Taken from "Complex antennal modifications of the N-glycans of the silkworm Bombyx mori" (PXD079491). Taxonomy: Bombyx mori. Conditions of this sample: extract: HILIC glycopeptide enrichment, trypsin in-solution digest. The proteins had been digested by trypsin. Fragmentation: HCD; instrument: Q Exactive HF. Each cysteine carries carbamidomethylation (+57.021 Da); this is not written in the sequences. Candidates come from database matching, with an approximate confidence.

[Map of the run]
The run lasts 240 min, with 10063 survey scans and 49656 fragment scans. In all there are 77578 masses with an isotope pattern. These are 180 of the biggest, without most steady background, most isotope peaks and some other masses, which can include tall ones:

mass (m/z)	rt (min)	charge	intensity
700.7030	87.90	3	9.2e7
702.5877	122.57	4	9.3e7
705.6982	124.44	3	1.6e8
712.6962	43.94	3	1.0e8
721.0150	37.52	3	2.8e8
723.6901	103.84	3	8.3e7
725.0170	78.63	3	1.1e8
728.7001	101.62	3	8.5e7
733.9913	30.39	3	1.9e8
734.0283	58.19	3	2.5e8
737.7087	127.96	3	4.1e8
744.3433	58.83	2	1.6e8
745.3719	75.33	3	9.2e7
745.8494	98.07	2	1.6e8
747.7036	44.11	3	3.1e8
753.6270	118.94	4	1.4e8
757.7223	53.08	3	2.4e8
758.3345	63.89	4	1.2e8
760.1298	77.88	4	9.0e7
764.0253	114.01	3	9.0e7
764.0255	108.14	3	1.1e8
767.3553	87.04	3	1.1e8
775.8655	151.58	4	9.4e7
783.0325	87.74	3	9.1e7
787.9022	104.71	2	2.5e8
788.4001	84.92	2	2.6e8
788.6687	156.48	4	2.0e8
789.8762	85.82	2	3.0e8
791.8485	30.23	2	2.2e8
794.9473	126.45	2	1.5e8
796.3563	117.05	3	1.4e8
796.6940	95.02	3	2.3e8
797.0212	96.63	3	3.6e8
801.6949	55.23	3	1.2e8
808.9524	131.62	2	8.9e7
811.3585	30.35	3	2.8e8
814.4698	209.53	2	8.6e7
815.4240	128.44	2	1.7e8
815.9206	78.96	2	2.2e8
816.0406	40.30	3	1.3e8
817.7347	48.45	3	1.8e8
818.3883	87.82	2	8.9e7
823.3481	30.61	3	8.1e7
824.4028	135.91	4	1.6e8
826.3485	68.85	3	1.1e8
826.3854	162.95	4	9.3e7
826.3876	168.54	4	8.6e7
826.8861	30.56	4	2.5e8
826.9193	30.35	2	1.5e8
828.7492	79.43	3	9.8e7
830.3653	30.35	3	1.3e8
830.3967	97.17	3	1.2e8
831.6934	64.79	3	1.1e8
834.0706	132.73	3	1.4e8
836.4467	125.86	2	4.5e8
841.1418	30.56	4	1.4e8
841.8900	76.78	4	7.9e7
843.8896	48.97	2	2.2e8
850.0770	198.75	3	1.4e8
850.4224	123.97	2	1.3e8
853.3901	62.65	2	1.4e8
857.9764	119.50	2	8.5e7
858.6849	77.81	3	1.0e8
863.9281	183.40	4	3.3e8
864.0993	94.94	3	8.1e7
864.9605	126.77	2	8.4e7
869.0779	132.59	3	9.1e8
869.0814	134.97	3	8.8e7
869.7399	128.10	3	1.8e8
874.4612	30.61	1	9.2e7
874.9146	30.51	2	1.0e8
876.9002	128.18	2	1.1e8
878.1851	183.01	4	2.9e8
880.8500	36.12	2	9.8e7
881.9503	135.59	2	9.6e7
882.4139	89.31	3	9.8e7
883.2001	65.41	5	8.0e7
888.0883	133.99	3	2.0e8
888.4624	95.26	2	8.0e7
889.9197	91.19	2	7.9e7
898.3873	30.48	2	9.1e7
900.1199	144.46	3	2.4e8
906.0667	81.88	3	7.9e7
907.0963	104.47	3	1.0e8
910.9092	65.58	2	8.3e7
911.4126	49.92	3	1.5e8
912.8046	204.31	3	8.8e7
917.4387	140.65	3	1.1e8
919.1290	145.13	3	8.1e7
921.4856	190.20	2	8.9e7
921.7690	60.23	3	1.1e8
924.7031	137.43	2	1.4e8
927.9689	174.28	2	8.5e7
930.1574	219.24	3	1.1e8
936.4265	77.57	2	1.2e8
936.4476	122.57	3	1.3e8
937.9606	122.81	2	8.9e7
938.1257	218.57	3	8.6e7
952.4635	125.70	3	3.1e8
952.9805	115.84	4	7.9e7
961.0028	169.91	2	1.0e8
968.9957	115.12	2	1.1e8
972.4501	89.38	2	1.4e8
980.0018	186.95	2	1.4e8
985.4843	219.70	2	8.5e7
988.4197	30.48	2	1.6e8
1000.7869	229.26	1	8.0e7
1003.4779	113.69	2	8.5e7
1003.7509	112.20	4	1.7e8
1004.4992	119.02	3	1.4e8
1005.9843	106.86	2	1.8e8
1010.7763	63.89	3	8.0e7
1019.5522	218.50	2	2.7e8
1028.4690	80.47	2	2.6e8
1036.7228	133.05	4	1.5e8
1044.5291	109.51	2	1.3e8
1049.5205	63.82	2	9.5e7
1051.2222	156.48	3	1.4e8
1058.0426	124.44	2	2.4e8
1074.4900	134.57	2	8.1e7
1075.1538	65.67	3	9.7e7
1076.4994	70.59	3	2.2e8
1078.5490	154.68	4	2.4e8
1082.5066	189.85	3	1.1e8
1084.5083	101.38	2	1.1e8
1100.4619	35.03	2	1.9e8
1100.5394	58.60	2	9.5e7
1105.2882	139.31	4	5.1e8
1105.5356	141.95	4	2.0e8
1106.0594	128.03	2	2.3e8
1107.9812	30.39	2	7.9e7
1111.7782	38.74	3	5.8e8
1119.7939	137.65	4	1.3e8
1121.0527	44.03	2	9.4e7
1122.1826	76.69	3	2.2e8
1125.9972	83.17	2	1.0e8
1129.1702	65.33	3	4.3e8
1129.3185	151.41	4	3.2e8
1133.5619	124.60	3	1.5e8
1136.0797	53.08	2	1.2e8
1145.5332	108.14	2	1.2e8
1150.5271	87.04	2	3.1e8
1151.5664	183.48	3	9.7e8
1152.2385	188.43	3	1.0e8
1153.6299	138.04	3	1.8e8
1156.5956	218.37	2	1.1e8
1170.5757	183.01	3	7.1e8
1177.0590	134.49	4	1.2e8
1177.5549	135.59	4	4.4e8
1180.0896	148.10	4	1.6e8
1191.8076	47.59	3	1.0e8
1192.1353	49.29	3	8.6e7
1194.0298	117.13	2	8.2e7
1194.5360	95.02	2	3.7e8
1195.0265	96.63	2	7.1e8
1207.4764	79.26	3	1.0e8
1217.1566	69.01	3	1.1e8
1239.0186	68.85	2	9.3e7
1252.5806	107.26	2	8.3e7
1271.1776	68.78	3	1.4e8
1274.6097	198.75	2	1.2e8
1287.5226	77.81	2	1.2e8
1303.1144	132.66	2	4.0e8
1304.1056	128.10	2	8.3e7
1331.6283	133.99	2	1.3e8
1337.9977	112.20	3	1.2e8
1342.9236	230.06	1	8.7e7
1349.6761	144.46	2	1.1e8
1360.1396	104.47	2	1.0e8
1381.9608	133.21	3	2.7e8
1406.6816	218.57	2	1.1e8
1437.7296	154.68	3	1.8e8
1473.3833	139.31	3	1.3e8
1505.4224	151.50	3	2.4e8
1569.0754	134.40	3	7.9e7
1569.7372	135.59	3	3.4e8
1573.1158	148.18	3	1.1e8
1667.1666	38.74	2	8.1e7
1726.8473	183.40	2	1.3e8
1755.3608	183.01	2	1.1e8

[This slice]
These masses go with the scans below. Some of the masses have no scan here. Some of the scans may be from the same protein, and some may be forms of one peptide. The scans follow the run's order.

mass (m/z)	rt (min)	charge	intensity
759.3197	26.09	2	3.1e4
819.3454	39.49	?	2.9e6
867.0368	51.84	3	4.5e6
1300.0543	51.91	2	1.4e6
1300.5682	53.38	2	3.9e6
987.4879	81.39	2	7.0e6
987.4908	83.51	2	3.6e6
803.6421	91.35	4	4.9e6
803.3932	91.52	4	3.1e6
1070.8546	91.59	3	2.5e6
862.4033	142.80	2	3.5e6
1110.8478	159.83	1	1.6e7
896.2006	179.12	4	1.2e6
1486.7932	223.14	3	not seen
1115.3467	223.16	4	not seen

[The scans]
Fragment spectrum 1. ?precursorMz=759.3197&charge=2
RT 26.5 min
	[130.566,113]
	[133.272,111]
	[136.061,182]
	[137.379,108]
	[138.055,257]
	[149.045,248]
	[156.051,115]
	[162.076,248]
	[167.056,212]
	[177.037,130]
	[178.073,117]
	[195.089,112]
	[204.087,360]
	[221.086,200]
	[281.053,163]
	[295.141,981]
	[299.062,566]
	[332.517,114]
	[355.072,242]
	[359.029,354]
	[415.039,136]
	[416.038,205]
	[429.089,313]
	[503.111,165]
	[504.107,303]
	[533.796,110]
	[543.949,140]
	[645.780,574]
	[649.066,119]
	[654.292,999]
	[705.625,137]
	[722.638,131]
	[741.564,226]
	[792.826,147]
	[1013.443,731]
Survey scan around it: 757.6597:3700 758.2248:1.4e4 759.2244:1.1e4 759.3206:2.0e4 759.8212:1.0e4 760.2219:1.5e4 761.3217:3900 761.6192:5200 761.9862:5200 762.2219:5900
Ranked matches: none found

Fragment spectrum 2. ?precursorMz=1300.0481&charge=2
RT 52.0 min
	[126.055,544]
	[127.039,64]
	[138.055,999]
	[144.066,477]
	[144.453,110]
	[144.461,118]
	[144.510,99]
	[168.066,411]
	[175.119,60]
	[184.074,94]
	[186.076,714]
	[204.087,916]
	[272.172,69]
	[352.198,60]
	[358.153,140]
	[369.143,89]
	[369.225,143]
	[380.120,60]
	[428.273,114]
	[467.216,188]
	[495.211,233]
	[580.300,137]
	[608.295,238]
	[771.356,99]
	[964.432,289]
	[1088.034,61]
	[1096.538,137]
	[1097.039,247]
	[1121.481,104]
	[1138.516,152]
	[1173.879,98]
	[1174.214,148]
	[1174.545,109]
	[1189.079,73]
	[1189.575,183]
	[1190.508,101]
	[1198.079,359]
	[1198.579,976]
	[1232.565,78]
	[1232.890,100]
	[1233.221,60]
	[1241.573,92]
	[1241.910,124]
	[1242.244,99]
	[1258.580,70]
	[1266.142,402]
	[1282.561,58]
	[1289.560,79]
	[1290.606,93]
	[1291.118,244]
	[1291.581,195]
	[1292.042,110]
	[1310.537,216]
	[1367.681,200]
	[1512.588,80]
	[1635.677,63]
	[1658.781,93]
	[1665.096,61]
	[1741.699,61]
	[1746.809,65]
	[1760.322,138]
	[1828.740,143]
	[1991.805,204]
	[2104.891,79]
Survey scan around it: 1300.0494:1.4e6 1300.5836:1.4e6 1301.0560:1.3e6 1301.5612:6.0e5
Ranked matches:
1. YGHHIYSTQSDGSSDGGYCGTPPR (99%)
Source protein: PH domain-containing protein (A0A8R2M704)
Interpreted peaks:
	[126.055,544] = ?
	[127.039,64] = ?
	[138.055,999] = ?
	[144.066,477] = ?
	[144.453,110] = ?
	[144.461,118] = ?
	[144.510,99] = ?
	[168.066,411] = ?
	[175.119,60] = y1
	[184.074,94] = ?
	[186.076,714] = ?
	[204.087,916] = ?
	[272.172,69] = y2
	[352.198,60] = y3-NH3
	[358.153,140] = b3
	[369.143,89] = ?
	[369.225,143] = y3
	[380.120,60] = ?
	[428.273,114] = ?
	[467.216,188] = a4
	[495.211,233] = b4
	[580.300,137] = a5
	[608.295,238] = b5
	[771.356,99] = b6
	[964.432,289] = y9
	[1088.034,61] = ?
	[1096.538,137] = ?
	[1097.039,247] = ?
	[1121.481,104] = y21++
	[1138.516,152] = ?
	[1173.879,98] = ?
	[1174.214,148] = ?
	[1174.545,109] = ?
	[1189.079,73] = ?
	[1189.575,183] = ?
	[1190.508,101] = ?
	[1198.079,359] = ?
	[1198.579,976] = ?
	[1232.565,78] = ?
	[1232.890,100] = ?
	[1233.221,60] = ?
	[1241.573,92] = ?
	[1241.910,124] = ?
	[1242.244,99] = ?
	[1258.580,70] = ?
	[1266.142,402] = ?
	[1282.561,58] = ?
	[1289.560,79] = b11
	[1290.606,93] = ?
	[1291.118,244] = ?
	[1291.581,195] = ?
	[1292.042,110] = ?
	[1310.537,216] = y13
	[1367.681,200] = ?
	[1512.588,80] = y15
	[1635.677,63] = b15
	[1658.781,93] = ?
	[1665.096,61] = ?
	[1741.699,61] = y17
	[1746.809,65] = ?
	[1760.322,138] = ?
	[1828.740,143] = y18
	[1991.805,204] = y19
	[2104.891,79] = y20

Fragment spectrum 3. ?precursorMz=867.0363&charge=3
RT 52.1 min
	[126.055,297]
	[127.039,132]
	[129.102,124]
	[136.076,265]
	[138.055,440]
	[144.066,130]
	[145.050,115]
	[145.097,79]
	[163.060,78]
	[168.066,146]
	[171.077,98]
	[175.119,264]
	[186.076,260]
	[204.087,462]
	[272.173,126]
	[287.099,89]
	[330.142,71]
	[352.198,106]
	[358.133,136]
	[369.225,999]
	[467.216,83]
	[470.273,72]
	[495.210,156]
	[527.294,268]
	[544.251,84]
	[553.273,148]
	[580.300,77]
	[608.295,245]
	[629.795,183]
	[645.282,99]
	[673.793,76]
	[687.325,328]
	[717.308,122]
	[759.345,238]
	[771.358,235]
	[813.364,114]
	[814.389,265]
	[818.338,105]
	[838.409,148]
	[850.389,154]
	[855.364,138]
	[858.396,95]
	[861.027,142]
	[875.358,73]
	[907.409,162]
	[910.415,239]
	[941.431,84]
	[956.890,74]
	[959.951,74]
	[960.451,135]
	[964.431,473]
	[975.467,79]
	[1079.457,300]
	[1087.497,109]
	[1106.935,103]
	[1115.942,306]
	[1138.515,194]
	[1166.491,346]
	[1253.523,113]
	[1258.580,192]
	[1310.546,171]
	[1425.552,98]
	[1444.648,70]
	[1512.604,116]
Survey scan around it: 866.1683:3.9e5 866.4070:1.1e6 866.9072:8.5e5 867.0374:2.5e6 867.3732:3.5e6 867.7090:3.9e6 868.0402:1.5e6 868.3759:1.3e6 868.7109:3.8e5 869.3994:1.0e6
The same neutral mass as scan 2, at another charge and at about the same time. The peaks in common include that scan's b5, b6, y1, y2, y3, y9, y13 and y15.
Ranked matches:
1. YGHHIYSTQSDGSSDGGYCGTPPR (99%)
Source protein: PH domain-containing protein (A0A8R2M704)
Interpreted peaks:
	[126.055,297] = ?
	[127.039,132] = ?
	[129.102,124] = ?
	[136.076,265] = immonium Y
	[138.055,440] = ?
	[144.066,130] = ?
	[145.050,115] = ?
	[145.097,79] = ?
	[163.060,78] = ?
	[168.066,146] = ?
	[171.077,98] = ?
	[175.119,264] = y1
	[186.076,260] = ?
	[204.087,462] = ?
	[272.173,126] = y2
	[287.099,89] = ?
	[330.142,71] = ?
	[352.198,106] = y3-NH3
	[358.133,136] = ?
	[369.225,999] = y3
	[467.216,83] = a4
	[470.273,72] = y4
	[495.210,156] = b4
	[527.294,268] = y5
	[544.251,84] = b9++
	[553.273,148] = ?
	[580.300,77] = a5
	[608.295,245] = b5
	[629.795,183] = ?
	[645.282,99] = b11++
	[673.793,76] = b12++
	[687.325,328] = y6
	[717.308,122] = b13++
	[759.345,238] = ?
	[771.358,235] = b6
	[813.364,114] = ?
	[814.389,265] = ?
	[818.338,105] = b15++
	[838.409,148] = ?
	[850.389,154] = y7
	[855.364,138] = ?
	[858.396,95] = b7
	[861.027,142] = prec-H2O+++
	[875.358,73] = b17++
	[907.409,162] = y8
	[910.415,239] = ?
	[941.431,84] = b8-H2O
	[956.890,74] = b18++
	[959.951,74] = ?
	[960.451,135] = ?
	[964.431,473] = y9
	[975.467,79] = ?
	[1079.457,300] = y10
	[1087.497,109] = b9
	[1106.935,103] = b21-H2O++
	[1115.942,306] = b21++
	[1138.515,194] = ?
	[1166.491,346] = y11
	[1253.523,113] = y12
	[1258.580,192] = ?
	[1310.546,171] = y13
	[1425.552,98] = ?
	[1444.648,70] = ?
	[1512.604,116] = y15

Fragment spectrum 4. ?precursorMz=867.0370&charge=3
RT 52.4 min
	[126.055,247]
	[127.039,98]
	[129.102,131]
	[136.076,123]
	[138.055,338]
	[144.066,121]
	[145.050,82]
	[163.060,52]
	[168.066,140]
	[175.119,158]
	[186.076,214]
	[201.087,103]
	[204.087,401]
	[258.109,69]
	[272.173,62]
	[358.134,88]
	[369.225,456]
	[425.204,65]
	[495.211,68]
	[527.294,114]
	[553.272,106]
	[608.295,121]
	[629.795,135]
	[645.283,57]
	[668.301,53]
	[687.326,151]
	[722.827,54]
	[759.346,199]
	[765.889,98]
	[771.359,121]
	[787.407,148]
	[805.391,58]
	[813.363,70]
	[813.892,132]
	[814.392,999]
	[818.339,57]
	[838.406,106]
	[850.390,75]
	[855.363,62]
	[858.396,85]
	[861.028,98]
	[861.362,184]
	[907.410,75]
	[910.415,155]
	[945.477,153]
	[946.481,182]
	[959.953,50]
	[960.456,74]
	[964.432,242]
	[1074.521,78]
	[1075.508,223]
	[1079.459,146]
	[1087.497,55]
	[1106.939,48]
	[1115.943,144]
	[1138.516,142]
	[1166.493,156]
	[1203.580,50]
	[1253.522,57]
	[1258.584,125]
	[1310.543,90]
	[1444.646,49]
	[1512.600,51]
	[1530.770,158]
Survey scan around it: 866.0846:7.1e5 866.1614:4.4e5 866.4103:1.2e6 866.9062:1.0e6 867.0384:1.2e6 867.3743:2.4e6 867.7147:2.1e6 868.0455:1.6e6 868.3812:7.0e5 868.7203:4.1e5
The same precursor as scan 3 and at about the same time. Recurring here: scan 3's y7, y8, y9, y10, y11, y12, y13 and y15.
Ranked matches:
1. YGHHIYSTQSDGSSDGGYCGTPPR (99%)
Source protein: PH domain-containing protein (A0A8R2M704)
Interpreted peaks:
	[126.055,247] = ?
	[127.039,98] = ?
	[129.102,131] = ?
	[136.076,123] = immonium Y
	[138.055,338] = ?
	[144.066,121] = ?
	[145.050,82] = ?
	[163.060,52] = ?
	[168.066,140] = ?
	[175.119,158] = y1
	[186.076,214] = ?
	[201.087,103] = ?
	[204.087,401] = ?
	[258.109,69] = ?
	[272.173,62] = y2
	[358.134,88] = ?
	[369.225,456] = y3
	[425.204,65] = ?
	[495.211,68] = b4
	[527.294,114] = y5
	[553.272,106] = ?
	[608.295,121] = b5
	[629.795,135] = ?
	[645.283,57] = b11++
	[668.301,53] = ?
	[687.326,151] = y6
	[722.827,54] = ?
	[759.346,199] = ?
	[765.889,98] = ?
	[771.359,121] = b6
	[787.407,148] = ?
	[805.391,58] = ?
	[813.363,70] = ?
	[813.892,132] = ?
	[814.392,999] = ?
	[818.339,57] = b15++
	[838.406,106] = ?
	[850.390,75] = y7
	[855.363,62] = ?
	[858.396,85] = b7
	[861.028,98] = prec-H2O+++
	[861.362,184] = prec-NH3+++
	[907.410,75] = y8
	[910.415,155] = ?
	[945.477,153] = ?
	[946.481,182] = ?
	[959.953,50] = ?
	[960.456,74] = ?
	[964.432,242] = y9
	[1074.521,78] = ?
	[1075.508,223] = ?
	[1079.459,146] = y10
	[1087.497,55] = b9
	[1106.939,48] = b21-H2O++
	[1115.943,144] = b21++
	[1138.516,142] = ?
	[1166.493,156] = y11
	[1203.580,50] = ?
	[1253.522,57] = y12
	[1258.584,125] = ?
	[1310.543,90] = y13
	[1444.646,49] = ?
	[1512.600,51] = y15
	[1530.770,158] = ?

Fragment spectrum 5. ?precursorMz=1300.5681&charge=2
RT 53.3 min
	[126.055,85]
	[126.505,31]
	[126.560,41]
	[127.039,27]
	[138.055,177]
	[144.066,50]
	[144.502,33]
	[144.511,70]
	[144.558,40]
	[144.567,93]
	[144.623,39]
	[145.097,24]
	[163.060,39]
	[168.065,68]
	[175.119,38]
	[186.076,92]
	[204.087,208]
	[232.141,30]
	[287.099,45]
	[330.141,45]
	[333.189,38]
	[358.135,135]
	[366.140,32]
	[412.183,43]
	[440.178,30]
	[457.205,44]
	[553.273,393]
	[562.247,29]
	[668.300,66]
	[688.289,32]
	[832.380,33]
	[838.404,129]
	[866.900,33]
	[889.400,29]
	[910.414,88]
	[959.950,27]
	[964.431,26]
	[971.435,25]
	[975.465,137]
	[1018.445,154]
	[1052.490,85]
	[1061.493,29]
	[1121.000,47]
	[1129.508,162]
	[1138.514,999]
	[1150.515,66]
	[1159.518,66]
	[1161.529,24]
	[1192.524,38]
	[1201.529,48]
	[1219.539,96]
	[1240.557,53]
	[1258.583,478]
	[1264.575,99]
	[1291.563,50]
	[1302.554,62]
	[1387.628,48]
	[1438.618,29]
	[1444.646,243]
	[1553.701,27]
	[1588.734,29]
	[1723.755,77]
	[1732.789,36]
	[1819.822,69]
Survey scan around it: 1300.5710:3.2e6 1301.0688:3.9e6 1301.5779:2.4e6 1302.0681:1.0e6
Ranked matches:
1. YGHHIYSTQSDGSSDGGYCGTPPR with an M+1 precursor (50%)
2. YDYGDYDCNYKAHMKCIGLGR with an M+1 precursor (5%)
The evidence is split between these peptides.
Source protein: PH domain-containing protein (A0A8R2M704), if the peptide is right
Interpreted peaks (top candidate):
	[126.055,85] = ?
	[126.505,31] = ?
	[126.560,41] = ?
	[127.039,27] = ?
	[138.055,177] = ?
	[144.066,50] = ?
	[144.502,33] = ?
	[144.511,70] = ?
	[144.558,40] = ?
	[144.567,93] = ?
	[144.623,39] = ?
	[145.097,24] = ?
	[163.060,39] = ?
	[168.065,68] = ?
	[175.119,38] = y1
	[186.076,92] = ?
	[204.087,208] = ?
	[232.141,30] = ?
	[287.099,45] = ?
	[330.141,45] = ?
	[333.189,38] = ?
	[358.135,135] = ?
	[366.140,32] = ?
	[412.183,43] = ?
	[440.178,30] = ?
	[457.205,44] = ?
	[553.273,393] = ?
	[562.247,29] = ?
	[668.300,66] = ?
	[688.289,32] = ?
	[832.380,33] = y7-H2O
	[838.404,129] = ?
	[866.900,33] = ?
	[889.400,29] = y8-H2O
	[910.414,88] = ?
	[959.950,27] = ?
	[964.431,26] = y9
	[971.435,25] = ?
	[975.465,137] = ?
	[1018.445,154] = ?
	[1052.490,85] = ?
	[1061.493,29] = ?
	[1121.000,47] = ?
	[1129.508,162] = ?
	[1138.514,999] = ?
	[1150.515,66] = ?
	[1159.518,66] = ?
	[1161.529,24] = ?
	[1192.524,38] = ?
	[1201.529,48] = ?
	[1219.539,96] = ?
	[1240.557,53] = ?
	[1258.583,478] = ?
	[1264.575,99] = ?
	[1291.563,50] = ?
	[1302.554,62] = ?
	[1387.628,48] = ?
	[1438.618,29] = ?
	[1444.646,243] = ?
	[1553.701,27] = ?
	[1588.734,29] = ?
	[1723.755,77] = ?
	[1732.789,36] = ?
	[1819.822,69] = ?

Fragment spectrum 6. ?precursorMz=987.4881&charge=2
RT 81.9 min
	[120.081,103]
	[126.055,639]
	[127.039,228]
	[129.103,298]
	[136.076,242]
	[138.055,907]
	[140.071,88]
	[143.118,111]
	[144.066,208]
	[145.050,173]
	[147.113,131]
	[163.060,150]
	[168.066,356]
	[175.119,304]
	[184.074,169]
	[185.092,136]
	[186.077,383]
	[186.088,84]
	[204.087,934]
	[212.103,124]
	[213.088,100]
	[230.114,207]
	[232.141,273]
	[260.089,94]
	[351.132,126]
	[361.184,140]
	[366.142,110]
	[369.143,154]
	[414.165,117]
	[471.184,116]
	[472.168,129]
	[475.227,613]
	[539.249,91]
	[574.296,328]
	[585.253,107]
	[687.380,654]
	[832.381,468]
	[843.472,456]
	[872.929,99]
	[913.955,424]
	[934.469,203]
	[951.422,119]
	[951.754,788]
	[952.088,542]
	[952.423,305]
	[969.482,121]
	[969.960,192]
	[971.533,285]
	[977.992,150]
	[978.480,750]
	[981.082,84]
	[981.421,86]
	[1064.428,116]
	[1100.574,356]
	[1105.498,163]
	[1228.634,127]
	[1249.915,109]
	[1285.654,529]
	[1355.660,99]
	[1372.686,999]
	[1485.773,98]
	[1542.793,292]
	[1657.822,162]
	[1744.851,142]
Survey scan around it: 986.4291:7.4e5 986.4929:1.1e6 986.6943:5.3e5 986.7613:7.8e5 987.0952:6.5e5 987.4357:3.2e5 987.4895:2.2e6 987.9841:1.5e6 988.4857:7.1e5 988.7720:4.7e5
Ranked matches:
1. AASSTRLTHQEANTMAER (90%)
Source protein: Uncharacterized protein (A0A8R2R7A1)
Interpreted peaks:
	[120.081,103] = ?
	[126.055,639] = ?
	[127.039,228] = ?
	[129.103,298] = ?
	[136.076,242] = ?
	[138.055,907] = ?
	[140.071,88] = ?
	[143.118,111] = ?
	[144.066,208] = ?
	[145.050,173] = ?
	[147.113,131] = ?
	[163.060,150] = ?
	[168.066,356] = ?
	[175.119,304] = y1
	[184.074,169] = ?
	[185.092,136] = ?
	[186.077,383] = ?
	[186.088,84] = ?
	[204.087,934] = ?
	[212.103,124] = b3-H2O
	[213.088,100] = ?
	[230.114,207] = b3
	[232.141,273] = ?
	[260.089,94] = ?
	[351.132,126] = ?
	[361.184,140] = ?
	[366.142,110] = ?
	[369.143,154] = ?
	[414.165,117] = ?
	[471.184,116] = ?
	[472.168,129] = ?
	[475.227,613] = ?
	[539.249,91] = ?
	[574.296,328] = b6
	[585.253,107] = y10-NH3++
	[687.380,654] = b7
	[832.381,468] = ?
	[843.472,456] = ?
	[872.929,99] = y15++
	[913.955,424] = ?
	[934.469,203] = ?
	[951.422,119] = ?
	[951.754,788] = ?
	[952.088,542] = ?
	[952.423,305] = ?
	[969.482,121] = ?
	[969.960,192] = ?
	[971.533,285] = ?
	[977.992,150] = ?
	[978.480,750] = prec-H2O++
	[981.082,84] = ?
	[981.421,86] = ?
	[1064.428,116] = ?
	[1100.574,356] = ?
	[1105.498,163] = ?
	[1228.634,127] = ?
	[1249.915,109] = ?
	[1285.654,529] = ?
	[1355.660,99] = ?
	[1372.686,999] = ?
	[1485.773,98] = ?
	[1542.793,292] = ?
	[1657.822,162] = y14
	[1744.851,142] = y15

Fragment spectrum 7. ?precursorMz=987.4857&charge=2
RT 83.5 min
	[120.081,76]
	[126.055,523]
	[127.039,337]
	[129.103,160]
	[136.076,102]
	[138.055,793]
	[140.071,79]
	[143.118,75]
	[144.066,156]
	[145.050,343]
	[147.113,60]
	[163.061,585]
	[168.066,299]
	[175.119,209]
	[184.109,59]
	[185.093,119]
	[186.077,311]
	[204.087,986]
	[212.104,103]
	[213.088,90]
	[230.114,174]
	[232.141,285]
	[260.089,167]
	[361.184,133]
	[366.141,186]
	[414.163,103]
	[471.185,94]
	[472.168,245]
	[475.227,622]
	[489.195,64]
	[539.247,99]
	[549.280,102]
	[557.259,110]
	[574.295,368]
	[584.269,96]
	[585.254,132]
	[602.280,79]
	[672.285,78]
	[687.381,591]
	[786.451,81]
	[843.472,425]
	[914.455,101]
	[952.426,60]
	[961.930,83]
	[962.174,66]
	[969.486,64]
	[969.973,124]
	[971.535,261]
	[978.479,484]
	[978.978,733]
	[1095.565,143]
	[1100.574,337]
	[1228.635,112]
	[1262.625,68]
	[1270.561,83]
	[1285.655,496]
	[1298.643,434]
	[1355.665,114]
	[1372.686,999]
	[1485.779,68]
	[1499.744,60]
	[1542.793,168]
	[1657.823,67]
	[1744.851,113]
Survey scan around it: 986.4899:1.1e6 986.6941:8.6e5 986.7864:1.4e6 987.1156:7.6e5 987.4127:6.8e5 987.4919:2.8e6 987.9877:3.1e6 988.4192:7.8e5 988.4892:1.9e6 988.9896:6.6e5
Same precursor as scan 6, but 2 min later. The peaks in common include scan 6's b3, b6, b7, y1, y14 and y15.
Ranked matches:
1. AASSTRLTHQEANTMAER (90%)
Source protein: Uncharacterized protein (A0A8R2R7A1)
Interpreted peaks:
	[120.081,76] = ?
	[126.055,523] = ?
	[127.039,337] = ?
	[129.103,160] = ?
	[136.076,102] = ?
	[138.055,793] = ?
	[140.071,79] = ?
	[143.118,75] = ?
	[144.066,156] = ?
	[145.050,343] = ?
	[147.113,60] = ?
	[163.061,585] = ?
	[168.066,299] = ?
	[175.119,209] = y1
	[184.109,59] = ?
	[185.093,119] = ?
	[186.077,311] = ?
	[204.087,986] = ?
	[212.104,103] = b3-H2O
	[213.088,90] = ?
	[230.114,174] = b3
	[232.141,285] = ?
	[260.089,167] = ?
	[361.184,133] = ?
	[366.141,186] = ?
	[414.163,103] = ?
	[471.185,94] = ?
	[472.168,245] = ?
	[475.227,622] = ?
	[489.195,64] = ?
	[539.247,99] = ?
	[549.280,102] = ?
	[557.259,110] = ?
	[574.295,368] = b6
	[584.269,96] = ?
	[585.254,132] = y10-NH3++
	[602.280,79] = ?
	[672.285,78] = ?
	[687.381,591] = b7
	[786.451,81] = ?
	[843.472,425] = ?
	[914.455,101] = ?
	[952.426,60] = ?
	[961.930,83] = ?
	[962.174,66] = ?
	[969.486,64] = ?
	[969.973,124] = ?
	[971.535,261] = ?
	[978.479,484] = prec-H2O++
	[978.978,733] = prec-H2O++ isotope
	[1095.565,143] = ?
	[1100.574,337] = ?
	[1228.635,112] = ?
	[1262.625,68] = ?
	[1270.561,83] = y11-NH3
	[1285.655,496] = ?
	[1298.643,434] = ?
	[1355.665,114] = ?
	[1372.686,999] = ?
	[1485.779,68] = ?
	[1499.744,60] = ?
	[1542.793,168] = ?
	[1657.823,67] = y14
	[1744.851,113] = y15

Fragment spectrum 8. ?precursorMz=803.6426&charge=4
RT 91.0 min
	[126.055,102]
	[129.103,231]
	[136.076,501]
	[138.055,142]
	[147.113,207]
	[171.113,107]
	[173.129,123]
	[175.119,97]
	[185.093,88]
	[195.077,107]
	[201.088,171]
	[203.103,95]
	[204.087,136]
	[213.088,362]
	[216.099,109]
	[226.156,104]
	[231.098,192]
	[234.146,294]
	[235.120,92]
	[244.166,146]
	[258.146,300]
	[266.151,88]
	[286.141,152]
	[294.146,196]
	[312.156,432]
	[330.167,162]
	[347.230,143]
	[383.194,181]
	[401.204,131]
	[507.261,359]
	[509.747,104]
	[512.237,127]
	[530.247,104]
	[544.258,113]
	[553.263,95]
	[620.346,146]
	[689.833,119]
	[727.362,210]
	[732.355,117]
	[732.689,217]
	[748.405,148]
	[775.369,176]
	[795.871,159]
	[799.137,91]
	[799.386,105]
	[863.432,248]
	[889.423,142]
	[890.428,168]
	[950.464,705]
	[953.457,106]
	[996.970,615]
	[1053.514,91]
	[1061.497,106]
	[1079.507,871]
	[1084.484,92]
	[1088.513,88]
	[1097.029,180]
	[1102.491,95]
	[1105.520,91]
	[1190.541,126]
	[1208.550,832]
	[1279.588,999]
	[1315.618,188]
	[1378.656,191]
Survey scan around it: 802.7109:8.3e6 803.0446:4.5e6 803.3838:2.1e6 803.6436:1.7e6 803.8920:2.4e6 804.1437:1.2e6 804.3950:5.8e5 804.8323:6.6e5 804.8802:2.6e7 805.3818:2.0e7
Ranked matches:
1. TPKPSSEYQSISQEVPHPQNTDQASETPK with an M+1 precursor (90%)
Source protein: Sequestosome-1 (SQSTM1, A0A2Z6E9I4)
Interpreted peaks:
	[126.055,102] = ?
	[129.103,231] = y1-H2O
	[136.076,501] = immonium Y
	[138.055,142] = ?
	[147.113,207] = y1
	[171.113,107] = a2
	[173.129,123] = ?
	[175.119,97] = ?
	[185.093,88] = ?
	[195.077,107] = ?
	[201.088,171] = ?
	[203.103,95] = ?
	[204.087,136] = ?
	[213.088,362] = ?
	[216.099,109] = ?
	[226.156,104] = y2-H2O
	[231.098,192] = ?
	[234.146,294] = ?
	[235.120,92] = ?
	[244.166,146] = y2
	[258.146,300] = ?
	[266.151,88] = ?
	[286.141,152] = ?
	[294.146,196] = ?
	[312.156,432] = ?
	[330.167,162] = ?
	[347.230,143] = ?
	[383.194,181] = ?
	[401.204,131] = ?
	[507.261,359] = ?
	[509.747,104] = b9++
	[512.237,127] = ?
	[530.247,104] = ?
	[544.258,113] = y5-NH3
	[553.263,95] = b10++
	[620.346,146] = ?
	[689.833,119] = ?
	[727.362,210] = b7
	[732.355,117] = ?
	[732.689,217] = ?
	[748.405,148] = ?
	[775.369,176] = y14++
	[795.871,159] = ?
	[799.137,91] = prec-NH3++++
	[799.386,105] = prec-NH3++++ isotope
	[863.432,248] = ?
	[889.423,142] = y16++
	[890.428,168] = b8
	[950.464,705] = ?
	[953.457,106] = y17++
	[996.970,615] = ?
	[1053.514,91] = y19++
	[1061.497,106] = ?
	[1079.507,871] = ?
	[1084.484,92] = ?
	[1088.513,88] = y20-NH3++
	[1097.029,180] = y20++
	[1102.491,95] = ?
	[1105.520,91] = b10
	[1190.541,126] = ?
	[1208.550,832] = ?
	[1279.588,999] = ?
	[1315.618,188] = y12
	[1378.656,191] = ?

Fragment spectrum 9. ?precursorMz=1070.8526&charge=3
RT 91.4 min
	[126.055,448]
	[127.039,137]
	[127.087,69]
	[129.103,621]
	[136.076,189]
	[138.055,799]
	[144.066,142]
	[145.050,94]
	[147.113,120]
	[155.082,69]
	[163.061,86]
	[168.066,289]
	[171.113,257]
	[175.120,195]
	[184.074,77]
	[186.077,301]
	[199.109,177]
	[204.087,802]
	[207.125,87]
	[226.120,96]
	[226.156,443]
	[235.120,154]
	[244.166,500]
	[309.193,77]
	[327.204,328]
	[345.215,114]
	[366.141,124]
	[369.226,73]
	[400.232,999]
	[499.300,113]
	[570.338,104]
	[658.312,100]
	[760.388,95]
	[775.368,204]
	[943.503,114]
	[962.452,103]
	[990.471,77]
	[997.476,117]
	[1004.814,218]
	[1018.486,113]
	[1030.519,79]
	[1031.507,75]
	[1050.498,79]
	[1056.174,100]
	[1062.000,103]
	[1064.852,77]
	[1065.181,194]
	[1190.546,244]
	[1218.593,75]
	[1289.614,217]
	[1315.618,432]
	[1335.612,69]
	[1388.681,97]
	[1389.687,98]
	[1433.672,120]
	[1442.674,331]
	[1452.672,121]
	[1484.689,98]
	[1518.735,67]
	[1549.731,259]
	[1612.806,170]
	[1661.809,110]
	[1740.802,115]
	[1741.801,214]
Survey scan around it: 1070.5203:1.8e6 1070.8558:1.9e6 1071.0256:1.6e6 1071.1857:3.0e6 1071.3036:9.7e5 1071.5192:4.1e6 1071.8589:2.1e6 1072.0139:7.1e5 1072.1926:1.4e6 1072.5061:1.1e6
Ranked matches:
1. TPKPSSEYQSISQEVPHPQNTDQASETPK (90%)
Source protein: Sequestosome-1 (SQSTM1, A0A2Z6E9I4)
Interpreted peaks:
	[126.055,448] = ?
	[127.039,137] = ?
	[127.087,69] = ?
	[129.103,621] = y1-H2O
	[136.076,189] = immonium Y
	[138.055,799] = ?
	[144.066,142] = ?
	[145.050,94] = ?
	[147.113,120] = y1
	[155.082,69] = ?
	[163.061,86] = ?
	[168.066,289] = ?
	[171.113,257] = a2
	[175.120,195] = ?
	[184.074,77] = ?
	[186.077,301] = ?
	[199.109,177] = b2
	[204.087,802] = ?
	[207.125,87] = ?
	[226.120,96] = ?
	[226.156,443] = y2-H2O
	[235.120,154] = ?
	[244.166,500] = y2
	[309.193,77] = b3-H2O
	[327.204,328] = b3
	[345.215,114] = y3
	[366.141,124] = ?
	[369.226,73] = ?
	[400.232,999] = ?
	[499.300,113] = ?
	[570.338,104] = ?
	[658.312,100] = y12++
	[760.388,95] = y7
	[775.368,204] = y14++
	[943.503,114] = ?
	[962.452,103] = ?
	[990.471,77] = ?
	[997.476,117] = ?
	[1004.814,218] = y27+++
	[1018.486,113] = b9
	[1030.519,79] = ?
	[1031.507,75] = ?
	[1050.498,79] = ?
	[1056.174,100] = ?
	[1062.000,103] = ?
	[1064.852,77] = prec-H2O+++
	[1065.181,194] = prec-NH3+++
	[1190.546,244] = ?
	[1218.593,75] = ?
	[1289.614,217] = ?
	[1315.618,432] = y12
	[1335.612,69] = ?
	[1388.681,97] = ?
	[1389.687,98] = ?
	[1433.672,120] = ?
	[1442.674,331] = y26++
	[1452.672,121] = y13
	[1484.689,98] = ?
	[1518.735,67] = ?
	[1549.731,259] = y14
	[1612.806,170] = ?
	[1661.809,110] = b15
	[1740.802,115] = ?
	[1741.801,214] = ?
Probable co-eluting peptide: VTYTGTEVVCSNCVAVPQR/2 at m/z 1070.52, with y1 175.120, y3 400.232, y4 499.300, y5 570.338, y9 1030.519, y10 1190.546, y11 1289.614, y12 1388.681, b16 1740.802

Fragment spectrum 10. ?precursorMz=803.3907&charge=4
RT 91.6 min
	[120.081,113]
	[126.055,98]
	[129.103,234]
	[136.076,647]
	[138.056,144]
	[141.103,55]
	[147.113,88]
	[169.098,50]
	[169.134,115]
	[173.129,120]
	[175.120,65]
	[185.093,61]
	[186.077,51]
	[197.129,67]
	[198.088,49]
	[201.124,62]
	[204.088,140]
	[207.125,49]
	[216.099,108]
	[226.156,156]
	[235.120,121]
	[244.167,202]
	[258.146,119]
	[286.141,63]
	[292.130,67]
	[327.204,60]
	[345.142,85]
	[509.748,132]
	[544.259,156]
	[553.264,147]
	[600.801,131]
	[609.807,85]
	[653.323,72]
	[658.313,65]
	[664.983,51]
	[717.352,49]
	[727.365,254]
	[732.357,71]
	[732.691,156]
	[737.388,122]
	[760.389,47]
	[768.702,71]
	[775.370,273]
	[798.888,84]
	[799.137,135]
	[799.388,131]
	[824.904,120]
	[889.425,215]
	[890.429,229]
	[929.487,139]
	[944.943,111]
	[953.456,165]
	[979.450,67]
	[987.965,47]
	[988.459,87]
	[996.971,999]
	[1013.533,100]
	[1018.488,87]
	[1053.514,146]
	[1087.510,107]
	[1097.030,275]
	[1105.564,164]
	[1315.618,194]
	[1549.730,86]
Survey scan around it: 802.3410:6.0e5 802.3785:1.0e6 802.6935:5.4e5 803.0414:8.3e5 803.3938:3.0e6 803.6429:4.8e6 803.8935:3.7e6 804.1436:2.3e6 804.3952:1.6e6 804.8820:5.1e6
The same neutral mass as scan 9, at another charge and at about the same time. Shared peaks include that scan's b9, y1, y2, y7, y12, y12++, y14 and y14++.
Ranked matches:
1. TPKPSSEYQSISQEVPHPQNTDQASETPK (99%)
Source protein: Sequestosome-1 (SQSTM1, A0A2Z6E9I4)
Interpreted peaks:
	[120.081,113] = ?
	[126.055,98] = ?
	[129.103,234] = y1-H2O
	[136.076,647] = immonium Y
	[138.056,144] = ?
	[141.103,55] = ?
	[147.113,88] = y1
	[169.098,50] = ?
	[169.134,115] = int. VP-CO
	[173.129,120] = int. SI-CO
	[175.120,65] = ?
	[185.093,61] = int. PS
	[186.077,51] = ?
	[197.129,67] = int. VP
	[198.088,49] = int. QS-H2O
	[201.124,62] = int. SI
	[204.088,140] = ?
	[207.125,49] = int. PH-CO
	[216.099,108] = int. QS
	[226.156,156] = y2-H2O
	[235.120,121] = int. PH
	[244.167,202] = y2
	[258.146,119] = ?
	[286.141,63] = ?
	[292.130,67] = int. YQ
	[327.204,60] = b3
	[345.142,85] = int. SQE
	[509.748,132] = b9++
	[544.259,156] = y5-NH3
	[553.264,147] = b10++
	[600.801,131] = b11-H2O++
	[609.807,85] = b11++
	[653.323,72] = b12++
	[658.313,65] = y12++
	[664.983,51] = ?
	[717.352,49] = b13++
	[727.365,254] = b7
	[732.357,71] = ?
	[732.691,156] = ?
	[737.388,122] = ?
	[760.389,47] = y7
	[768.702,71] = ?
	[775.370,273] = y14++
	[798.888,84] = prec-H2O++++
	[799.137,135] = prec-NH3++++
	[799.388,131] = prec-NH3++++ isotope
	[824.904,120] = y15++
	[889.425,215] = y16++
	[890.429,229] = b8
	[929.487,139] = ?
	[944.943,111] = y17-NH3++
	[953.456,165] = y17++
	[979.450,67] = ?
	[987.965,47] = ?
	[988.459,87] = ?
	[996.971,999] = ?
	[1013.533,100] = ?
	[1018.488,87] = b9
	[1053.514,146] = y19++
	[1087.510,107] = b10-H2O
	[1097.030,275] = y20++
	[1105.564,164] = ?
	[1315.618,194] = y12
	[1549.730,86] = y14

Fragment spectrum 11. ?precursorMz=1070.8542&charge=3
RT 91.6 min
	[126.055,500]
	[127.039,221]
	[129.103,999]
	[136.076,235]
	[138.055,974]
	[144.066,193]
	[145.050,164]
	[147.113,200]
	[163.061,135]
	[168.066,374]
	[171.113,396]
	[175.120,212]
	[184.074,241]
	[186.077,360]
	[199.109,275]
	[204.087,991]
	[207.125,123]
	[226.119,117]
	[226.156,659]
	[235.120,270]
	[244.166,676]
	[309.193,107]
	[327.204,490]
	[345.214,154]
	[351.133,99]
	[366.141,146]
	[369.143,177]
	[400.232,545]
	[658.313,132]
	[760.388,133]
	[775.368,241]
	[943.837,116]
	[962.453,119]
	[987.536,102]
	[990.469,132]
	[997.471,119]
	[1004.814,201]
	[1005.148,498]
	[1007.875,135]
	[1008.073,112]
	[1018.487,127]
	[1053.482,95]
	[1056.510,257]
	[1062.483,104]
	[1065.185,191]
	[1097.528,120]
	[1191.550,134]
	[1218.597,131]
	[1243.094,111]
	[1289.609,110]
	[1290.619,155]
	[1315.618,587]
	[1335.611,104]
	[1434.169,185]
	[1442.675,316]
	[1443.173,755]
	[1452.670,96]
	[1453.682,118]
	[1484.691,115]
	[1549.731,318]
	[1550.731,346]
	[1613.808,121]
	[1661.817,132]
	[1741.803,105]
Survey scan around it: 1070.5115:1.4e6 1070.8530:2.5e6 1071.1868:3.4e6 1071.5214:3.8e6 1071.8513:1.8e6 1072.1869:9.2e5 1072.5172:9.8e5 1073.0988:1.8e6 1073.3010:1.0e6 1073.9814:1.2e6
The same precursor as scan 9 and at about the same time. Shared peaks include scan 9's y7, y12, y12++, y13, y14, y14++, y26++ and y27+++.
Ranked matches:
1. TPKPSSEYQSISQEVPHPQNTDQASETPK (90%)
Source protein: Sequestosome-1 (SQSTM1, A0A2Z6E9I4)
Interpreted peaks:
	[126.055,500] = ?
	[127.039,221] = ?
	[129.103,999] = y1-H2O
	[136.076,235] = immonium Y
	[138.055,974] = ?
	[144.066,193] = ?
	[145.050,164] = ?
	[147.113,200] = y1
	[163.061,135] = ?
	[168.066,374] = ?
	[171.113,396] = a2
	[175.120,212] = ?
	[184.074,241] = ?
	[186.077,360] = ?
	[199.109,275] = b2
	[204.087,991] = ?
	[207.125,123] = ?
	[226.119,117] = ?
	[226.156,659] = y2-H2O
	[235.120,270] = ?
	[244.166,676] = y2
	[309.193,107] = b3-H2O
	[327.204,490] = b3
	[345.214,154] = y3
	[351.133,99] = ?
	[366.141,146] = ?
	[369.143,177] = ?
	[400.232,545] = ?
	[658.313,132] = y12++
	[760.388,133] = y7
	[775.368,241] = y14++
	[943.837,116] = ?
	[962.453,119] = ?
	[987.536,102] = ?
	[990.469,132] = ?
	[997.471,119] = ?
	[1004.814,201] = y27+++
	[1005.148,498] = y27+++ isotope
	[1007.875,135] = ?
	[1008.073,112] = ?
	[1018.487,127] = b9
	[1053.482,95] = ?
	[1056.510,257] = ?
	[1062.483,104] = ?
	[1065.185,191] = ?
	[1097.528,120] = ?
	[1191.550,134] = ?
	[1218.597,131] = b11
	[1243.094,111] = ?
	[1289.609,110] = ?
	[1290.619,155] = ?
	[1315.618,587] = y12
	[1335.611,104] = ?
	[1434.169,185] = y26-NH3++
	[1442.675,316] = y26++
	[1443.173,755] = y26++ isotope
	[1452.670,96] = y13
	[1453.682,118] = y13 isotope
	[1484.691,115] = ?
	[1549.731,318] = y14
	[1550.731,346] = y14 isotope
	[1613.808,121] = ?
	[1661.817,132] = b15
	[1741.803,105] = ?

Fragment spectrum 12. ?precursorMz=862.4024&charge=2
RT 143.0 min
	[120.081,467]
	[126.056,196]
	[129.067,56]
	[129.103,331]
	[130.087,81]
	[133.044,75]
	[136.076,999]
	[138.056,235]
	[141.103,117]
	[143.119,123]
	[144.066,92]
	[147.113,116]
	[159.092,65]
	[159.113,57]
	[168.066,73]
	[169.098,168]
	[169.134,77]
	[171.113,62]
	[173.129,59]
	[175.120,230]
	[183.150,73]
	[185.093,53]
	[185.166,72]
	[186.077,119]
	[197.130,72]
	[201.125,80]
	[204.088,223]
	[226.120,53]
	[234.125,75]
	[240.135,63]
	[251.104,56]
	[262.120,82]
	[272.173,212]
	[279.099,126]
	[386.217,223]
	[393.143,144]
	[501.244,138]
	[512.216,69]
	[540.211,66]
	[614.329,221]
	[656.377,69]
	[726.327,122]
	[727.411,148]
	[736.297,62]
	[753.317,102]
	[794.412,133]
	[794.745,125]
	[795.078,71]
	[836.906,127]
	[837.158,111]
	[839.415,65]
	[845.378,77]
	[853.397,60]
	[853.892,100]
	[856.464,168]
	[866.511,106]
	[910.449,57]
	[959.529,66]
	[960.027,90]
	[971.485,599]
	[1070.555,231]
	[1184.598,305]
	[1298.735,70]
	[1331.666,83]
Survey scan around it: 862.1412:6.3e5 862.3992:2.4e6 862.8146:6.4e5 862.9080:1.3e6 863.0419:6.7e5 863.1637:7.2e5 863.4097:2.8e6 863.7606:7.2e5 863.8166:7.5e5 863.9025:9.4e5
Ranked matches:
1. YDNFNVDEIIDNPR (99%)
Source protein: Uncharacterized protein (692619, A0A8R2M5A9)
Interpreted peaks:
	[120.081,467] = immonium F
	[126.056,196] = ?
	[129.067,56] = ?
	[129.103,331] = ?
	[130.087,81] = ?
	[133.044,75] = ?
	[136.076,999] = immonium Y
	[138.056,235] = ?
	[141.103,117] = ?
	[143.119,123] = ?
	[144.066,92] = ?
	[147.113,116] = ?
	[159.092,65] = ?
	[159.113,57] = ?
	[168.066,73] = ?
	[169.098,168] = ?
	[169.134,77] = ?
	[171.113,62] = ?
	[173.129,59] = ?
	[175.120,230] = y1
	[183.150,73] = ?
	[185.093,53] = ?
	[185.166,72] = ?
	[186.077,119] = ?
	[197.130,72] = ?
	[201.125,80] = ?
	[204.088,223] = ?
	[226.120,53] = ?
	[234.125,75] = int. NF-CO
	[240.135,63] = ?
	[251.104,56] = a2
	[262.120,82] = int. NF
	[272.173,212] = y2
	[279.099,126] = b2
	[386.217,223] = y3
	[393.143,144] = b3
	[501.244,138] = y4
	[512.216,69] = a4
	[540.211,66] = b4
	[614.329,221] = y5
	[656.377,69] = ?
	[726.327,122] = ?
	[727.411,148] = y6
	[736.297,62] = b6-NH3
	[753.317,102] = b6
	[794.412,133] = ?
	[794.745,125] = ?
	[795.078,71] = ?
	[836.906,127] = ?
	[837.158,111] = ?
	[839.415,65] = ?
	[845.378,77] = ?
	[853.397,60] = prec-H2O++
	[853.892,100] = prec-NH3++
	[856.464,168] = y7
	[866.511,106] = ?
	[910.449,57] = ?
	[959.529,66] = ?
	[960.027,90] = ?
	[971.485,599] = y8
	[1070.555,231] = y9
	[1184.598,305] = y10
	[1298.735,70] = ?
	[1331.666,83] = y11

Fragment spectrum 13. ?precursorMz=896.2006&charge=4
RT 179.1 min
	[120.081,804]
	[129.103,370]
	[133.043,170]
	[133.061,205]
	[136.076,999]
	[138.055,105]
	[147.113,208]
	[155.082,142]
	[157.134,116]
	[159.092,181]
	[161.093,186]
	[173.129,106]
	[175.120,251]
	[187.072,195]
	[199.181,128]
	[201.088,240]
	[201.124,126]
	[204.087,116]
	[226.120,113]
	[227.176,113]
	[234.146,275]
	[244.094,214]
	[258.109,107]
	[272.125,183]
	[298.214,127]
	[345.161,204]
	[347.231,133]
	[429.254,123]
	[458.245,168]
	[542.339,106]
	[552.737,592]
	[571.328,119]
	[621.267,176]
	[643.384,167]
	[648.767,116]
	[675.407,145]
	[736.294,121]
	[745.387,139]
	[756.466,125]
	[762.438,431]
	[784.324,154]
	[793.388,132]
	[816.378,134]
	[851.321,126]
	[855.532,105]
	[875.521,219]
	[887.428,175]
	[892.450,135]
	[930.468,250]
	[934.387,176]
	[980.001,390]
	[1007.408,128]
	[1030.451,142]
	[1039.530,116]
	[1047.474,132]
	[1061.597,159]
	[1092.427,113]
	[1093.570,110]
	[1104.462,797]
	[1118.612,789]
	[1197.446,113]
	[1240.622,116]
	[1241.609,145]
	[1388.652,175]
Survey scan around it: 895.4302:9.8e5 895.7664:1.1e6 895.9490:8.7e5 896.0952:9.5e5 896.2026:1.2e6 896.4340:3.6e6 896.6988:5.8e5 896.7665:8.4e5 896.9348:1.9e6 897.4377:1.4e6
Ranked matches:
1. TVDVPAALKEAAPN[Deamidated]GIDCYFDNVGGEISSQIISK with an M+2 precursor (70%)
2. TVDVPAALKEAAPNGIDCYFDN[Deamidated]VGGEISSQIISK with an M+2 precursor (10%)
3. TVDVPAALKEAAPNGIDCYFDNVGGEISSQIISK with an M+3 precursor (10%)
Either deamidation, or the instrument picked a heavier isotope.
Source protein: Prostaglandin reductase 1 (778466, Q1HPR4)
Interpreted peaks (top candidate):
	[120.081,804] = immonium F
	[129.103,370] = y1-H2O
	[133.043,170] = immonium C(cam)
	[133.061,205] = ?
	[136.076,999] = immonium Y
	[138.055,105] = ?
	[147.113,208] = y1
	[155.082,142] = ?
	[157.134,116] = ?
	[159.092,181] = ?
	[161.093,186] = ?
	[173.129,106] = a2
	[175.120,251] = ?
	[187.072,195] = ?
	[199.181,128] = ?
	[201.088,240] = ?
	[201.124,126] = b2
	[204.087,116] = ?
	[226.120,113] = ?
	[227.176,113] = ?
	[234.146,275] = y2
	[244.094,214] = int. GGE
	[258.109,107] = ?
	[272.125,183] = int. EAA
	[298.214,127] = ?
	[345.161,204] = ?
	[347.231,133] = y3
	[429.254,123] = ?
	[458.245,168] = ?
	[542.339,106] = ?
	[552.737,592] = ?
	[571.328,119] = ?
	[621.267,176] = ?
	[643.384,167] = ?
	[648.767,116] = ?
	[675.407,145] = y6
	[736.294,121] = ?
	[745.387,139] = ?
	[756.466,125] = ?
	[762.438,431] = y7
	[784.324,154] = ?
	[793.388,132] = ?
	[816.378,134] = ?
	[851.321,126] = ?
	[855.532,105] = ?
	[875.521,219] = y8
	[887.428,175] = ?
	[892.450,135] = ?
	[930.468,250] = ?
	[934.387,176] = ?
	[980.001,390] = ?
	[1007.408,128] = ?
	[1030.451,142] = ?
	[1039.530,116] = ?
	[1047.474,132] = ?
	[1061.597,159] = y10
	[1092.427,113] = ?
	[1093.570,110] = ?
	[1104.462,797] = ?
	[1118.612,789] = y11
	[1197.446,113] = ?
	[1240.622,116] = ?
	[1241.609,145] = ?
	[1388.652,175] = ?

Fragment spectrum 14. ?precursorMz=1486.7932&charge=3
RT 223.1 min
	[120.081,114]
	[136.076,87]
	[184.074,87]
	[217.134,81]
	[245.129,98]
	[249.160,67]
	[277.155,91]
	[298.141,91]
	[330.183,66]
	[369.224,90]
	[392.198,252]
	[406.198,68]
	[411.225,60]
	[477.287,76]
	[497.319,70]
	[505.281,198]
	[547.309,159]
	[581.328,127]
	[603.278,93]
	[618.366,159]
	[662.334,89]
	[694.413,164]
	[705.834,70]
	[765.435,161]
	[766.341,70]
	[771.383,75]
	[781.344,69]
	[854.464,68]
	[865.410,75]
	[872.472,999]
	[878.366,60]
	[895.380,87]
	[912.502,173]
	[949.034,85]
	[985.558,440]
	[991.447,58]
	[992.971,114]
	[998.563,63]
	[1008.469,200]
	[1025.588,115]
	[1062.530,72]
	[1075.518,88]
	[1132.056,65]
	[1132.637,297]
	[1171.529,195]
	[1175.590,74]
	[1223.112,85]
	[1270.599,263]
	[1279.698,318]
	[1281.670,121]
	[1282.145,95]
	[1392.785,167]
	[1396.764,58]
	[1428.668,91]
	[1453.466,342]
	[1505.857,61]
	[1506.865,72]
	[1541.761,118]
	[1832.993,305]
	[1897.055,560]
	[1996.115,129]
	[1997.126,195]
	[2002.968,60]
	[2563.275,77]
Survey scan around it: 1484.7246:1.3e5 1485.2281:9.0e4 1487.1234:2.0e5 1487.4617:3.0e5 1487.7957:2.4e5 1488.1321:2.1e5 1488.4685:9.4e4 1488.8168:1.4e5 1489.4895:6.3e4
Ranked matches:
1. IYEPDYNLYVSALCSTLFISIVPFFILFFIPIDGTIEK (99%)
Source protein: Protein catecholamines up (101743042, A0A8R1WJV8)
Interpreted peaks:
	[120.081,114] = immonium F
	[136.076,87] = immonium Y
	[184.074,87] = ?
	[217.134,81] = int. PF-CO
	[245.129,98] = int. PF
	[249.160,67] = a2
	[277.155,91] = b2
	[298.141,91] = ?
	[330.183,66] = ?
	[369.224,90] = ?
	[392.198,252] = int. PFF
	[406.198,68] = b3
	[411.225,60] = ?
	[477.287,76] = ?
	[497.319,70] = ?
	[505.281,198] = int. PFFI
	[547.309,159] = y5
	[581.328,127] = ?
	[603.278,93] = int. PDYNL
	[618.366,159] = int. PFFIL
	[662.334,89] = y6
	[694.413,164] = ?
	[705.834,70] = ?
	[765.435,161] = int. PFFILF
	[766.341,70] = int. PDYNLY
	[771.383,75] = ?
	[781.344,69] = b6
	[854.464,68] = y8-H2O
	[865.410,75] = ?
	[872.472,999] = y8
	[878.366,60] = b7-NH3
	[895.380,87] = b7
	[912.502,173] = ?
	[949.034,85] = y16++
	[985.558,440] = y9
	[991.447,58] = b8-NH3
	[992.971,114] = ?
	[998.563,63] = y17++
	[1008.469,200] = b8
	[1025.588,115] = ?
	[1062.530,72] = ?
	[1075.518,88] = ?
	[1132.056,65] = ?
	[1132.637,297] = y10
	[1171.529,195] = b9
	[1175.590,74] = ?
	[1223.112,85] = ?
	[1270.599,263] = b10
	[1279.698,318] = y11
	[1281.670,121] = ?
	[1282.145,95] = ?
	[1392.785,167] = y12
	[1396.764,58] = ?
	[1428.668,91] = b12
	[1453.466,342] = ?
	[1505.857,61] = y13
	[1506.865,72] = y13 isotope
	[1541.761,118] = b13
	[1832.993,305] = ?
	[1897.055,560] = y16
	[1996.115,129] = y17
	[1997.126,195] = y17 isotope
	[2002.968,60] = b17
	[2563.275,77] = ?

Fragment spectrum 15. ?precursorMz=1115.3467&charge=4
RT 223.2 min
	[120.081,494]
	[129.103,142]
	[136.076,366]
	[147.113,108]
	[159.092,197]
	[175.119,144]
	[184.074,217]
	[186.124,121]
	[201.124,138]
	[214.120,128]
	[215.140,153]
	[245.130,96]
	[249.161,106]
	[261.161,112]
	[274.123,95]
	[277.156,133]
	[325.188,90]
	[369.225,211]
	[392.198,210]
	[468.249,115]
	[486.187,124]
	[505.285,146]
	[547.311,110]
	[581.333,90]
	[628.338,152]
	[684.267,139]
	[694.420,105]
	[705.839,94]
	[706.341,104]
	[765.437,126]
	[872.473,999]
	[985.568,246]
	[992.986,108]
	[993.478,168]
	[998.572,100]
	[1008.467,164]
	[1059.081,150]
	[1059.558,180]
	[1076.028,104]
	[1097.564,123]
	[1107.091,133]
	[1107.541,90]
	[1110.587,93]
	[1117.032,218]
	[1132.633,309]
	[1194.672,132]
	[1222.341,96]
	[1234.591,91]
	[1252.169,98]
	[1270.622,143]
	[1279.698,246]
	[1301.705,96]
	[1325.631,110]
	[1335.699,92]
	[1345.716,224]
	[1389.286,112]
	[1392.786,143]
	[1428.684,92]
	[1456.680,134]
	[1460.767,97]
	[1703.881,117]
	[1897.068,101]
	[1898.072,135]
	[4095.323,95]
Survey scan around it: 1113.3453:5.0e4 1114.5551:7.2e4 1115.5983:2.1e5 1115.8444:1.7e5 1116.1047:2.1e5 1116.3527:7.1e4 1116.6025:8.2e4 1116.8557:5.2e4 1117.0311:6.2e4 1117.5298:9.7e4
Same neutral mass as scan 14, in a different charge state and at about the same time. The peaks in common include that scan's y5, y8, y9, y10, y11, y12, y16 and y17++.
Ranked matches:
1. IYEPDYNLYVSALCSTLFISIVPFFILFFIPIDGTIEK (90%)
Source protein: Protein catecholamines up (101743042, A0A8R1WJV8)
Interpreted peaks:
	[120.081,494] = immonium F
	[129.103,142] = y1-H2O
	[136.076,366] = immonium Y
	[147.113,108] = y1
	[159.092,197] = ?
	[175.119,144] = ?
	[184.074,217] = ?
	[186.124,121] = ?
	[201.124,138] = ?
	[214.120,128] = ?
	[215.140,153] = ?
	[245.130,96] = ?
	[249.161,106] = a2
	[261.161,112] = ?
	[274.123,95] = ?
	[277.156,133] = b2
	[325.188,90] = ?
	[369.225,211] = ?
	[392.198,210] = int. PFF
	[468.249,115] = ?
	[486.187,124] = ?
	[505.285,146] = int. PFFI
	[547.311,110] = y5
	[581.333,90] = ?
	[628.338,152] = ?
	[684.267,139] = ?
	[694.420,105] = ?
	[705.839,94] = ?
	[706.341,104] = ?
	[765.437,126] = int. PFFILF
	[872.473,999] = y8
	[985.568,246] = y9
	[992.986,108] = ?
	[993.478,168] = ?
	[998.572,100] = y17++
	[1008.467,164] = b8
	[1059.081,150] = ?
	[1059.558,180] = ?
	[1076.028,104] = ?
	[1097.564,123] = ?
	[1107.091,133] = ?
	[1107.541,90] = ?
	[1110.587,93] = ?
	[1117.032,218] = ?
	[1132.633,309] = y10
	[1194.672,132] = ?
	[1222.341,96] = ?
	[1234.591,91] = ?
	[1252.169,98] = ?
	[1270.622,143] = b10
	[1279.698,246] = y11
	[1301.705,96] = ?
	[1325.631,110] = ?
	[1335.699,92] = ?
	[1345.716,224] = ?
	[1389.286,112] = ?
	[1392.786,143] = y12
	[1428.684,92] = b12
	[1456.680,134] = ?
	[1460.767,97] = ?
	[1703.881,117] = ?
	[1897.068,101] = y16
	[1898.072,135] = y16 isotope
	[4095.323,95] = ?

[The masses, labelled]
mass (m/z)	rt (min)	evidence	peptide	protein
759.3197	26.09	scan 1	not assigned	-
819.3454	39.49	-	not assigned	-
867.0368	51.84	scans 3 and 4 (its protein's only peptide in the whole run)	YGHHIYSTQSDGSSDGGYCGTPPR	PH domain-containing protein (A0A8R2M704) (rests on one peptide)
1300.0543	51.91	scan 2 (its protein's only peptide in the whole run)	YGHHIYSTQSDGSSDGGYCGTPPR	PH domain-containing protein (A0A8R2M704) (rests on one peptide)
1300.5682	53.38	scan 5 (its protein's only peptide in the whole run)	YGHHIYSTQSDGSSDGGYCGTPPR with an M+1 precursor (uncertain)	PH domain-containing protein (A0A8R2M704), if the peptide is right (rests on one peptide)
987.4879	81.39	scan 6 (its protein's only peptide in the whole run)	AASSTRLTHQEANTMAER	Uncharacterized protein (A0A8R2R7A1) (rests on one peptide)
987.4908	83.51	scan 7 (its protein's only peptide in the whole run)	AASSTRLTHQEANTMAER	Uncharacterized protein (A0A8R2R7A1) (rests on one peptide)
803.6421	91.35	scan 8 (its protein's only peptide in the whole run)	TPKPSSEYQSISQEVPHPQNTDQASETPK with an M+1 precursor	SQSTM1 (rests on one peptide)
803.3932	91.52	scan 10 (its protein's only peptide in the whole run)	TPKPSSEYQSISQEVPHPQNTDQASETPK	SQSTM1 (rests on one peptide)
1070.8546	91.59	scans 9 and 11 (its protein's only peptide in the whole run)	TPKPSSEYQSISQEVPHPQNTDQASETPK	SQSTM1 (rests on one peptide)
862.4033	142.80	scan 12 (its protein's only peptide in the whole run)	YDNFNVDEIIDNPR	Uncharacterized protein (A0A8R2M5A9) (rests on one peptide)
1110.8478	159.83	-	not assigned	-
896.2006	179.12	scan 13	TVDVPAALKEAAPN[Deamidated]GIDCYFDNVGGEISSQIISK with an M+2 precursor (uncertain)	Prostaglandin reductase 1 (Q1HPR4)
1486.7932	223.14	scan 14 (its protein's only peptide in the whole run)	IYEPDYNLYVSALCSTLFISIVPFFILFFIPIDGTIEK	Protein catecholamines up (A0A8R1WJV8) (rests on one peptide)
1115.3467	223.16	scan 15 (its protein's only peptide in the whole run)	IYEPDYNLYVSALCSTLFISIVPFFILFFIPIDGTIEK	Protein catecholamines up (A0A8R1WJV8) (rests on one peptide)